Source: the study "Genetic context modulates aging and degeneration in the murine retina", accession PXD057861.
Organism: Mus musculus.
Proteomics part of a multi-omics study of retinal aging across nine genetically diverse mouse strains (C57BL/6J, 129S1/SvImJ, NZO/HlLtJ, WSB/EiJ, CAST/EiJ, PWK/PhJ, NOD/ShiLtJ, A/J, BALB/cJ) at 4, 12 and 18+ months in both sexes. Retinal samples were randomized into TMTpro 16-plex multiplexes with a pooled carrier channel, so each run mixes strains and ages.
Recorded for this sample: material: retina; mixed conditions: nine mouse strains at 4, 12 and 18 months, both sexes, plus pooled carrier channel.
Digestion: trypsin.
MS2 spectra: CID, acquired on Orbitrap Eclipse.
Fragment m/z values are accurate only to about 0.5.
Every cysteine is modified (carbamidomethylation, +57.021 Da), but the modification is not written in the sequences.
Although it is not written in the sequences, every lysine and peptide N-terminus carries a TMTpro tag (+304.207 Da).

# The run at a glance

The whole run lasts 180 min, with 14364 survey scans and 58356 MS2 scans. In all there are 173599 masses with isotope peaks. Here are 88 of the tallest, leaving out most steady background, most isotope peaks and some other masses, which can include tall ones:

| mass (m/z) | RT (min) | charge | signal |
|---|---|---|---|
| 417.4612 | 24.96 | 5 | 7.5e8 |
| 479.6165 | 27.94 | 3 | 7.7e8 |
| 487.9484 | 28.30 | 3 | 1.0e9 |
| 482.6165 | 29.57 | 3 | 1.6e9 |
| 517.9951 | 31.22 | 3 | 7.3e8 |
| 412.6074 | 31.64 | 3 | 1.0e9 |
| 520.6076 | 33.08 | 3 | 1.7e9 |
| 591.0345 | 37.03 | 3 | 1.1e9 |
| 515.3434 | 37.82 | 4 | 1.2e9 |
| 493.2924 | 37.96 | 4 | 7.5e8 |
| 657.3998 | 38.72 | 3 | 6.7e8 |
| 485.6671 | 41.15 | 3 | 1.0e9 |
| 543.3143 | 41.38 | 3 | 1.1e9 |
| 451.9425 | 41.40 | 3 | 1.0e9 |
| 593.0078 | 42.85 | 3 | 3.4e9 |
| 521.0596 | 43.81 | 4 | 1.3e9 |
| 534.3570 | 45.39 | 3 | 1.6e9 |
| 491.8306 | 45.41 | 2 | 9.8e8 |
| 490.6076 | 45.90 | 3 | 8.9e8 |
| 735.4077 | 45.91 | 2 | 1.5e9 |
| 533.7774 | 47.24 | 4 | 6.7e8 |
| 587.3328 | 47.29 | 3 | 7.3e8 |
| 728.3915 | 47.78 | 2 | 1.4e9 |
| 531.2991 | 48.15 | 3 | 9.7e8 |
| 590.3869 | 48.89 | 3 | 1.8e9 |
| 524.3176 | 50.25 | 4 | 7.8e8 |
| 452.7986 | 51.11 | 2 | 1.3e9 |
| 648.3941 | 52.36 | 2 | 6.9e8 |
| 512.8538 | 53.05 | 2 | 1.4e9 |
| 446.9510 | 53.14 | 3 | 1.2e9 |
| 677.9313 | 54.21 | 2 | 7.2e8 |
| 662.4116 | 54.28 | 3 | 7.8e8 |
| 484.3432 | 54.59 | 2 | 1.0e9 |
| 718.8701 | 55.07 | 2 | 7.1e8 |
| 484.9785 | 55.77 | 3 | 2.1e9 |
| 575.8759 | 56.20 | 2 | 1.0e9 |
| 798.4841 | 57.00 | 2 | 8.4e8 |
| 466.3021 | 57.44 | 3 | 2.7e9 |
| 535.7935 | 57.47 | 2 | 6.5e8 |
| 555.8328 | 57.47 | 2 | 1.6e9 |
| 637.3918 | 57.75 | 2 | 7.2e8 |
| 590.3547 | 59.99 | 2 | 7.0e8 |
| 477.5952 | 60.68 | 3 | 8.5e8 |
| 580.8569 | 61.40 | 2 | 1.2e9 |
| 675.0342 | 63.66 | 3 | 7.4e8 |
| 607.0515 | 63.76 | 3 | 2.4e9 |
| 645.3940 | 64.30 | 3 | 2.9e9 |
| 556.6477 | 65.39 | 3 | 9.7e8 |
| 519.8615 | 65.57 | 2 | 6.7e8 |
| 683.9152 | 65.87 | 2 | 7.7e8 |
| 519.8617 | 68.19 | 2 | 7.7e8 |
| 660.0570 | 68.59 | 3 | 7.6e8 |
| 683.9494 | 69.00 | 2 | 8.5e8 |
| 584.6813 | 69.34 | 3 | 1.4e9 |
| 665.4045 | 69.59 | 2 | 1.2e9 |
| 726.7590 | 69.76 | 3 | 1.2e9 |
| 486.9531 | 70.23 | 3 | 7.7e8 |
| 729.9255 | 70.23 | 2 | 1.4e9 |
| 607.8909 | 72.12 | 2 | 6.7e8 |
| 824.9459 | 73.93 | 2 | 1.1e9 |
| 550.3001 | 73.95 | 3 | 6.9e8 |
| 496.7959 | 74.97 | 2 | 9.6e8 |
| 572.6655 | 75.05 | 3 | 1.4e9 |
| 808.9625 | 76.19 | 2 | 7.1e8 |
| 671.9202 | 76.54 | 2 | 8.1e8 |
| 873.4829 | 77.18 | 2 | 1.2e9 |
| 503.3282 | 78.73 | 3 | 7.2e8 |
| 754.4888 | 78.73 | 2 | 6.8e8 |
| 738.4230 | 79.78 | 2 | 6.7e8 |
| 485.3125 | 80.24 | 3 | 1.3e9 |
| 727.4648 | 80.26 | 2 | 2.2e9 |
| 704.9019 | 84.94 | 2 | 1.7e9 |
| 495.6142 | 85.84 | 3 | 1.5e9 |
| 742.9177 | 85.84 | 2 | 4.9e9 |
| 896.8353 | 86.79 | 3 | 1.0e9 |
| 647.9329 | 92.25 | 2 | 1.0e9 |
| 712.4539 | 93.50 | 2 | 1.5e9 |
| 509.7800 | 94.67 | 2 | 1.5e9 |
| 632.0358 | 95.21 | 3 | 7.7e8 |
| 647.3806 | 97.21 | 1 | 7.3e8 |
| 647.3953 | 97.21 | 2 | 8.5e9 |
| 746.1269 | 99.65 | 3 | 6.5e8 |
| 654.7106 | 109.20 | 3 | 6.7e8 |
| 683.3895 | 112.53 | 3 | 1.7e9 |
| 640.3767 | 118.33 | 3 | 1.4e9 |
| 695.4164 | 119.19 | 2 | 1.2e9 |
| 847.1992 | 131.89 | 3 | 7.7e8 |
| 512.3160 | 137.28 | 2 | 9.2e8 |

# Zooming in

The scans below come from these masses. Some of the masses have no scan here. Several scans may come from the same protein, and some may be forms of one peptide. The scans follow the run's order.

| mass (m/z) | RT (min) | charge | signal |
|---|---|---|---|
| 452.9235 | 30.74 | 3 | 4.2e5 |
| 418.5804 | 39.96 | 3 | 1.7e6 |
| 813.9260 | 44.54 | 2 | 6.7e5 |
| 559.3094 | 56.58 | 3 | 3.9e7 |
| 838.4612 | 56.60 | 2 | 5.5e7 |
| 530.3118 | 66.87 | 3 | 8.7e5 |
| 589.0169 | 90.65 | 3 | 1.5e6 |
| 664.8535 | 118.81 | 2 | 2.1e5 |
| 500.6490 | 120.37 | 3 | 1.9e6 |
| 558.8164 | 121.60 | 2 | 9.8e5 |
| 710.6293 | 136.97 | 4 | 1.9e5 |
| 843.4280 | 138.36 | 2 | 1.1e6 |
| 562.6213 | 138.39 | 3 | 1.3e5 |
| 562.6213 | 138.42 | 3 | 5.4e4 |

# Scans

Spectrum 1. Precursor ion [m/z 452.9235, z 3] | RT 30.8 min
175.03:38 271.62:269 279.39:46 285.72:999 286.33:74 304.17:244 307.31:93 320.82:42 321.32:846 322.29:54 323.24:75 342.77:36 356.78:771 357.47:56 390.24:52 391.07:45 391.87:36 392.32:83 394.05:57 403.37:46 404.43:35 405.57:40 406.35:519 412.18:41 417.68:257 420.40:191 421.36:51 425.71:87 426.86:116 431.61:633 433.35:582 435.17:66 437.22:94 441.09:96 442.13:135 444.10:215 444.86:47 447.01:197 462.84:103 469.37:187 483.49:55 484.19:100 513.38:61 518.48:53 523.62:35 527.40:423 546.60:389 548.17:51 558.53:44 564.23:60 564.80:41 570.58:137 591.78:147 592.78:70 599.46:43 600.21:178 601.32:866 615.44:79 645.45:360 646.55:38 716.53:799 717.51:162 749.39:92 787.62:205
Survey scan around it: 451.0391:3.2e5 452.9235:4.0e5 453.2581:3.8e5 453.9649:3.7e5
Peak labels: {"304.17": "y_2 +ER", "546.60": "y_4 +LE", "645.45": "y_5 +V", "716.53": "y_6 +A", "787.62": "y_7 +A", "570.58": "b_2 +QH", "285.72": "b_2^2+", "321.32": "b_3^2+ +A", "356.78": "b_4^2+ +A", "406.35": "b_5^2+ +V", "527.40": "b_7^2+ +LE", "591.78": "b_8^2+ +E", "433.35": "y_3 or b_1", "462.84": "y_8^2+ or b_6^2+", "447.01": "prec-H2O^3+", "646.55": "y_5 iso1", "717.51": "y_6 iso1"}
ID: QHAAVLEER
Probability correct: 0.99
Other possibilities: none
Protein: Bifunctional 3'-phosphoadenosine 5'-phosphosulfate synthase 2 (Papss2, O88428)

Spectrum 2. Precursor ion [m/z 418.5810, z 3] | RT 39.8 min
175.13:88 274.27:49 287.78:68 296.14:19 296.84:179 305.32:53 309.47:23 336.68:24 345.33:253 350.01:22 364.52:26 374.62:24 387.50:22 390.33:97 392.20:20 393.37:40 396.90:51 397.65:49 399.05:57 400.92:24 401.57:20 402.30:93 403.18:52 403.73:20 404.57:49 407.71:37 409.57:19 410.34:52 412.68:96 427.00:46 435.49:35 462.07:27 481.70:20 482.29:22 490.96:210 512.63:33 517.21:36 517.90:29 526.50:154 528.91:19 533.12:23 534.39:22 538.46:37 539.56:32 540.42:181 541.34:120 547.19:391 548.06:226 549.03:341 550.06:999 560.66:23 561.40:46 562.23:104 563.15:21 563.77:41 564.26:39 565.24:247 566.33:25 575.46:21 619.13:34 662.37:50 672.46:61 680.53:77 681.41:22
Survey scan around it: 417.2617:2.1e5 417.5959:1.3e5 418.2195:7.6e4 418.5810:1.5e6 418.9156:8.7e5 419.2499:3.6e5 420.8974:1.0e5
Peak labels: {"175.13": "y_1 +R", "402.30": "y_3 +QV", "565.24": "y_4 +Y", "345.33": "b_3^2+ +LRD", "490.96": "b_5^2+ +YQ", "540.42": "b_6^2+ +V", "390.33": "a_1", "412.68": "prec-H2O^3+", "566.33": "y_4 iso1"}
ID: LRDYQVR
Probability correct: 0.95
Other possibilities: none
Protein: SWI/SNF-related matrix-associated actin-dependent regulator of chromatin subfamily A member 5 (Smarca5, Q91ZW3)

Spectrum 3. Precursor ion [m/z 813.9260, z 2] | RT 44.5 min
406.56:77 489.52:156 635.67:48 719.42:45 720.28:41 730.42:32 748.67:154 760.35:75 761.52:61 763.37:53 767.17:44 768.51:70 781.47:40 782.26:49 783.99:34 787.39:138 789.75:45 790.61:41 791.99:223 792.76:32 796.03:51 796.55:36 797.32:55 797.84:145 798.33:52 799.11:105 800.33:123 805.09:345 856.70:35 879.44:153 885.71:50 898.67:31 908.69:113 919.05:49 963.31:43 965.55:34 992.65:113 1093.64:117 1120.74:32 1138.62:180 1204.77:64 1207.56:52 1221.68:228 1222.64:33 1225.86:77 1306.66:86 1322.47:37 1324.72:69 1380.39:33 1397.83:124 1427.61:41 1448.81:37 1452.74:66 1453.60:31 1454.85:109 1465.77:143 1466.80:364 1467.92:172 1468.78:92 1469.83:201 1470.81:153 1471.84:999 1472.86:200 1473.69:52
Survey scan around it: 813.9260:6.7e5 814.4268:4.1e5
Peak labels: {"489.52": "y_4", "719.42": "y_6 +TE", "879.44": "y_7 +C", "992.65": "y_8 +L", "1093.64": "y_9 +T", "1221.68": "y_10 +Q", "406.56": "b_1 +T", "635.67": "b_3 +QT", "748.67": "b_4 +L", "908.69": "b_5 +C", "1138.62": "b_7 +TE", "1225.86": "b_8 +S", "1324.72": "b_9 +V", "1452.74": "b_10 +Q", "1204.77": "y_10-NH3", "1120.74": "b_7-H2O", "1306.66": "b_9-H2O", "805.09": "prec-H2O^2+", "1222.64": "y_10 iso1", "1453.60": "b_10 iso1"}
ID: TQTLCTESVQR
Probability correct: 0.99
Other possibilities: none
Protein: A-kinase anchor protein SPHKAP (Sphkap, Q6NSW3)

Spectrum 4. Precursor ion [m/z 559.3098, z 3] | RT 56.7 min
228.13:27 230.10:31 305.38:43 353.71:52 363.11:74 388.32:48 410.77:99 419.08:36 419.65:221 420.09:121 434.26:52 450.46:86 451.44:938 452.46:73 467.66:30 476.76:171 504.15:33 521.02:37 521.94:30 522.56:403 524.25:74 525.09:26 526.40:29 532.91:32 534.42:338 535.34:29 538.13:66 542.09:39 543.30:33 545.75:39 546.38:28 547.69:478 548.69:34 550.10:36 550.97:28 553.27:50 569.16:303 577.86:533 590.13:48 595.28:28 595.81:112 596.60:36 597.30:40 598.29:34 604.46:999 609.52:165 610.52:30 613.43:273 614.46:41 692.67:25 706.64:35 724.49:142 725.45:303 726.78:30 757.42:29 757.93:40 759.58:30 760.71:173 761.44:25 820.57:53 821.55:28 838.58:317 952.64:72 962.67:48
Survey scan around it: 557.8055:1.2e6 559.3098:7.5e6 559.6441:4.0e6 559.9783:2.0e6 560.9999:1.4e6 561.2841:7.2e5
Peak labels: {"451.44": "y_1 +K", "522.56": "y_2 +A", "609.52": "y_3 +S", "724.49": "y_4 +D", "725.45": "b_3 +EYQ", "952.64": "b_5 +LN", "534.42": "b_6^2+ +D", "577.86": "b_7^2+ +S", "569.16": "b_7-H2O^2+", "604.46": "b_8-H2O^2+", "410.77": "b_4-H2O^2+ or y_5-H2O^2+", "419.65": "y_5^2+ or b_4^2+", "476.76": "b_5^2+ or y_6^2+", "838.58": "y_5 or b_4", "452.46": "y_1 iso1", "610.52": "y_3 iso1"}
ID: EYQLNDSAK
Probability correct: 0.99
Other possibilities: none
Protein: Guanine nucleotide-binding protein G(o) subunit alpha (Gnao1, P18872)

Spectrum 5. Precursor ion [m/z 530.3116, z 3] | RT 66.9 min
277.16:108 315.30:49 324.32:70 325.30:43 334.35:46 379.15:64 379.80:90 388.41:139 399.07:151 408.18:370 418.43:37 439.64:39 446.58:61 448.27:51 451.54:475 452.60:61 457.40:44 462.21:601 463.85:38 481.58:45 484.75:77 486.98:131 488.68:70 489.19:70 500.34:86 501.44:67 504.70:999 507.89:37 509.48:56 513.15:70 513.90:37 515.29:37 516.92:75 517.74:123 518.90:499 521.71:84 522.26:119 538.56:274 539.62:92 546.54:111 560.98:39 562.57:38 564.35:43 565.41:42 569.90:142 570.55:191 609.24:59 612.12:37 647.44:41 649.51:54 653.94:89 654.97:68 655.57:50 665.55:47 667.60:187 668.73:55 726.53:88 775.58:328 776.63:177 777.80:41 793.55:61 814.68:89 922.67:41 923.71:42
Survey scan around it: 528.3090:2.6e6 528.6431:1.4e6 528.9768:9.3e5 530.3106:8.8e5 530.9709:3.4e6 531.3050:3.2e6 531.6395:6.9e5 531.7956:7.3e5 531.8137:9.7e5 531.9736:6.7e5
Peak labels: {"451.54": "y_1 +K", "538.56": "y_2 +S", "667.60": "y_3 +E", "814.68": "y_4 +F", "408.18": "y_4^2+", "418.43": "b_1 +I", "546.54": "b_2 +Q", "775.58": "b_4 +TQ", "388.41": "b_4^2+", "922.67": "b_5 +F", "462.21": "b_5^2+", "569.90": "b_7^2+ +ES", "649.51": "y_3-H2O", "399.07": "y_4-H2O^2+", "517.74": "b_6-H2O^2+", "452.60": "y_1 iso1", "539.62": "y_2 iso1", "668.73": "y_3 iso1", "776.63": "b_4 iso1"}
ID: IQTQFESK
Probability correct: 0.99
Other possibilities: none
Protein: Guanine nucleotide-binding protein G(o) subunit alpha (Gnao1, P18872)

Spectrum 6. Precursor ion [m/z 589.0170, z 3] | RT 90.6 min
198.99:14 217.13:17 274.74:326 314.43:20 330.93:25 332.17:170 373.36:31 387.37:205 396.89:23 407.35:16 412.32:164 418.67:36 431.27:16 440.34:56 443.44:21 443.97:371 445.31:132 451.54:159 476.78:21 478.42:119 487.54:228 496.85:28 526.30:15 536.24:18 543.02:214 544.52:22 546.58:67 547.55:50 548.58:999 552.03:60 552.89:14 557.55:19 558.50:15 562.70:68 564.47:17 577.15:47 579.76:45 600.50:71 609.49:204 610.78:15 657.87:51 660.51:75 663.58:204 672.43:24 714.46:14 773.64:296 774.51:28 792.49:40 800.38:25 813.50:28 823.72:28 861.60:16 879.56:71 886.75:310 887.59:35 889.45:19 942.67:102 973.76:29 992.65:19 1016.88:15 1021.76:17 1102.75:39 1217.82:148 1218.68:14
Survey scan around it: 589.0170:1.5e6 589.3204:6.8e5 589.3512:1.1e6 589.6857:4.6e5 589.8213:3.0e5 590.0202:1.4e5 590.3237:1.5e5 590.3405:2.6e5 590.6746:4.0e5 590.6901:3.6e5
Peak labels: {"451.54": "y_1 +K", "548.58": "y_2 +P", "274.74": "y_2^2+", "663.58": "y_3 +D", "792.49": "y_4 +E", "396.89": "y_4^2+", "879.56": "y_5 +S", "440.34": "y_5^2+", "496.85": "y_6^2+ +L", "546.58": "b_2 +IQ", "660.51": "b_3 +N", "773.64": "b_4 +I", "387.37": "b_4^2+", "886.75": "b_5 +L", "443.97": "b_5^2+", "973.76": "b_6 +S", "487.54": "b_6^2+", "1102.75": "b_7 +E", "552.03": "b_7^2+", "1217.82": "b_8 +D", "609.49": "b_8^2+", "544.52": "y_7-H2O^2+", "478.42": "b_6-H2O^2+", "543.02": "b_7-H2O^2+", "600.50": "b_8-H2O^2+", "887.59": "b_5 iso1", "1218.68": "b_8 iso1"}
ID: IQNILSEDPK
Probability correct: 0.99
Other possibilities: none
Protein: Serum paraoxonase/arylesterase 1 (Pon1, P52430)

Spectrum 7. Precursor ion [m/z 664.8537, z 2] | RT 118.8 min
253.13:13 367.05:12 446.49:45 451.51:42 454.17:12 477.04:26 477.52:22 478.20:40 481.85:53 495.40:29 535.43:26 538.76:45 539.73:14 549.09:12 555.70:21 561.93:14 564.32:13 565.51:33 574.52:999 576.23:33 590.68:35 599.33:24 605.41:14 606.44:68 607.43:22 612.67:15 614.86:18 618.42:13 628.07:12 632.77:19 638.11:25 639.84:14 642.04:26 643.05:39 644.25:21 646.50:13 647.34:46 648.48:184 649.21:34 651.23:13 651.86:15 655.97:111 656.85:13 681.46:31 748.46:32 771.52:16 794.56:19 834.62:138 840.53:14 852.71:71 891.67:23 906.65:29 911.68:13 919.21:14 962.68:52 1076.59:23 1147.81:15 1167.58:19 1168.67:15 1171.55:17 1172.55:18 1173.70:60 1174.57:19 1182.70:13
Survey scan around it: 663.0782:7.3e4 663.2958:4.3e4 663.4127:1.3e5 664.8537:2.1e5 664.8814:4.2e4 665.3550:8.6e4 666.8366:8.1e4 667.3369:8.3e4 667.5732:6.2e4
Peak labels: {"495.40": "y_5", "681.46": "y_6 +W", "535.43": "b_2 +MV", "648.48": "b_3 +I", "834.62": "b_4 +W", "891.67": "b_5 +G", "962.68": "b_6 +A", "1076.59": "b_7 +N", "655.97": "prec-H2O^2+"}
ID: MVIWGANAY
Probability correct: 0.99
Other possibilities: none
Protein: Serine hydrolase BPHL (Bphl, Q8R164)

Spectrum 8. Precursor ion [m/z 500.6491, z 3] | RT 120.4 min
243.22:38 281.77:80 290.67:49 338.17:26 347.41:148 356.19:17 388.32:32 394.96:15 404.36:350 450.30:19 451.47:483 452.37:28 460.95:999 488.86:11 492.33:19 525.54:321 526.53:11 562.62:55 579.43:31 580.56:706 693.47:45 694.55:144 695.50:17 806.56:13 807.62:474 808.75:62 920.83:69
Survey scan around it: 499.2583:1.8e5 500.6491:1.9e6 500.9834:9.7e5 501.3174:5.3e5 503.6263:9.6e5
Peak labels: {"451.47": "y_1 +K", "580.56": "y_2 +E", "290.67": "y_2^2+", "693.47": "y_3 +L", "347.41": "y_3^2+", "806.56": "y_4 +L", "694.55": "b_3 +LFE", "807.62": "b_4 +L", "920.83": "b_5 +L", "460.95": "b_5^2+", "525.54": "b_6^2+ +E", "562.62": "y_2-H2O", "281.77": "y_2-H2O^2+", "452.37": "y_1 iso1", "695.50": "b_3 iso1", "808.75": "b_4 iso1"}
ID: LFELLEK
Probability correct: 0.70
Other possibilities: IFEILEK (prob. 0.30)
Protein: SWI/SNF-related matrix-associated actin-dependent regulator of chromatin subfamily A member 5 (Smarca5, Q91ZW3) (or a close relative)

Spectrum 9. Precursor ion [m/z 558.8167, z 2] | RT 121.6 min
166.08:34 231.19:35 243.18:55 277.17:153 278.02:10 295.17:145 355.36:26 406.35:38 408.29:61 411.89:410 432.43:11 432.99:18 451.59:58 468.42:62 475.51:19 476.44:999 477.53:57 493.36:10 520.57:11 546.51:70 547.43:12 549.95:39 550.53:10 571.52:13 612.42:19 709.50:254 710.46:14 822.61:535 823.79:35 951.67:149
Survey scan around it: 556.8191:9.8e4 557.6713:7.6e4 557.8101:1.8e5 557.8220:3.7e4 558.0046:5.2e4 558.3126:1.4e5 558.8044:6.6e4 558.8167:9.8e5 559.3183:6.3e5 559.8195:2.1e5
Peak labels: {"166.08": "y_1 +F", "295.17": "y_2 +E", "408.29": "y_3 +I", "546.51": "b_3 +GIA", "709.50": "b_4 +Y", "822.61": "b_5 +I", "951.67": "b_6 +E", "277.17": "y_2-H2O", "549.95": "prec-H2O^2+", "547.43": "b_3 iso1", "710.46": "b_4 iso1", "823.79": "b_5 iso1"}
ID: GIAYIEF
Probability correct: 0.99
Other possibilities: none
Protein: Nucleolin (Ncl, P09405)

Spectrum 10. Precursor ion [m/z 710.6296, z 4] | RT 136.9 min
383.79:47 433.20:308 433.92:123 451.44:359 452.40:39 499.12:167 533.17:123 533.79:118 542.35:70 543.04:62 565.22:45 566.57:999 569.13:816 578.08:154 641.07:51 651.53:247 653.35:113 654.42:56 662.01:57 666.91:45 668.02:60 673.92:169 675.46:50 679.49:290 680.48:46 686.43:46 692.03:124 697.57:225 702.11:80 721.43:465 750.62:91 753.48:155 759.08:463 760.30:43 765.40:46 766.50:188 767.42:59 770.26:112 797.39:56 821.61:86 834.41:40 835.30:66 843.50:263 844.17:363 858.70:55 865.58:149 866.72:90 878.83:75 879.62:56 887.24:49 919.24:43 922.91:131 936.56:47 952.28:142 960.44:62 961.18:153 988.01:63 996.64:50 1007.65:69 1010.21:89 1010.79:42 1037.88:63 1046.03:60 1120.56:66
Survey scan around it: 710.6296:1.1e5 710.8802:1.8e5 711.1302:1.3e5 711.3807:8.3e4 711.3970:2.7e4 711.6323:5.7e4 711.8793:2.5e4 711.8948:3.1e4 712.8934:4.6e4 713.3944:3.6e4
Peak labels: {"451.44": "y_1 +K", "566.57": "y_2 +D", "679.49": "y_3 +L", "750.62": "y_4 +A", "821.61": "y_5 +A", "770.26": "y_12^2+", "843.50": "y_13^2+ +F", "922.91": "y_15^2+ +SA", "988.01": "y_16^2+ +M", "653.35": "b_3 +YNA", "766.50": "b_4 +L", "865.58": "b_5 +V", "996.64": "b_6 +M", "578.08": "b_8^2+ +SA", "651.53": "b_9^2+ +F", "765.40": "b_11^2+ +NN", "1010.21": "b_16^2+", "452.40": "y_1 iso1", "654.42": "b_3 iso1", "680.48": "y_3 iso1", "767.42": "b_4 iso1", "866.72": "b_5 iso1"}
ID: YNALVMSAFNNDAGFVAALDK
Probability correct: 0.99
Other possibilities: none
Protein: Cullin-1 (Cul1, Q9WTX6)

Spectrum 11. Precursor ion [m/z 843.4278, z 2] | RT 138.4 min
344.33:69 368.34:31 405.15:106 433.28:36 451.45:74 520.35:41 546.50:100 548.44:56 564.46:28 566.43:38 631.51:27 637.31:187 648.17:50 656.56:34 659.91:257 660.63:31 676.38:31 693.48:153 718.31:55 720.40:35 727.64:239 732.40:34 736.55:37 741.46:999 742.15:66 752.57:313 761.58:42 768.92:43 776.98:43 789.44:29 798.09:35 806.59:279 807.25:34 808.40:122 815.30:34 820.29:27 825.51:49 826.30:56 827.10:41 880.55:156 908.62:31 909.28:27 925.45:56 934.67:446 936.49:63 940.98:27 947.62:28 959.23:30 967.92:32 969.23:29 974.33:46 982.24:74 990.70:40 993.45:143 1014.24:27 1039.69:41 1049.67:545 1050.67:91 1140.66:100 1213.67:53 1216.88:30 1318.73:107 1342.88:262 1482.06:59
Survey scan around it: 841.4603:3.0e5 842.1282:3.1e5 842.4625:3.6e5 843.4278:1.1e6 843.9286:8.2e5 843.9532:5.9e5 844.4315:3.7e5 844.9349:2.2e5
Peak labels: {"368.34": "y_2 +YW", "637.31": "y_5 +PDG", "752.57": "y_6 +D", "880.55": "y_7 +Q", "993.45": "y_8 +I", "1140.66": "y_9 +F", "546.50": "b_3 +GLA", "693.48": "b_4 +F", "806.59": "b_5 +I", "934.67": "b_6 +Q", "1049.67": "b_7 +D", "1318.73": "b_10 +PDG", "1050.67": "b_7 iso1"}
ID: GLAFIQDPDGYW
Probability correct: 0.99
Other possibilities: none
Protein: Lactoylglutathione lyase (Glo1, Q9CPU0)

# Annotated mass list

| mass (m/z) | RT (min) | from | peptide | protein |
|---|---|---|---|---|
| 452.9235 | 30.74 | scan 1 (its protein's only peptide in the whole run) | QHAAVLEER | Papss2 (rests on one peptide) |
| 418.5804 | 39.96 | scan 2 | LRDYQVR | Smarca5 |
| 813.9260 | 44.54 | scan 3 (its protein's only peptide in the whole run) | TQTLCTESVQR | Sphkap (rests on one peptide) |
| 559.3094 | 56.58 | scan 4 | EYQLNDSAK | Gnao1 |
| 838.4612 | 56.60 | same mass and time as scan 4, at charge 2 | EYQLNDSAK | Gnao1 |
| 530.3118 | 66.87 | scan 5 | IQTQFESK | Gnao1 |
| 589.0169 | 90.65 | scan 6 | IQNILSEDPK | Pon1 |
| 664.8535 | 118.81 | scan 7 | MVIWGANAY | Bphl |
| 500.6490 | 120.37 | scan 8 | LFELLEK (I or L uncertain) | Smarca5 (or a close relative) |
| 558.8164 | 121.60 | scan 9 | GIAYIEF | Ncl |
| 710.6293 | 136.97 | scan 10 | YNALVMSAFNNDAGFVAALDK | Cul1 |
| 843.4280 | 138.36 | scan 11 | GLAFIQDPDGYW | Glo1 |
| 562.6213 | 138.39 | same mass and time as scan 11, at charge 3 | GLAFIQDPDGYW | Glo1 |
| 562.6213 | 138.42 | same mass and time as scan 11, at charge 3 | GLAFIQDPDGYW | Glo1 |

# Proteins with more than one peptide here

- Scans 2 and 8: 2 peptides of SWI/SNF-related matrix-associated actin-dependent regulator of chromatin subfamily A member 5 (Smarca5, Q91ZW3). These scans cover residues 179-185 and 780-786 of its 1051 residues. 1 of the peptides could also come from a close relative.
- Scans 4 and 5: 2 peptides of Guanine nucleotide-binding protein G(o) subunit alpha (Gnao1, P18872). These scans cover residues 146-154 and 304-311 of its 354 residues.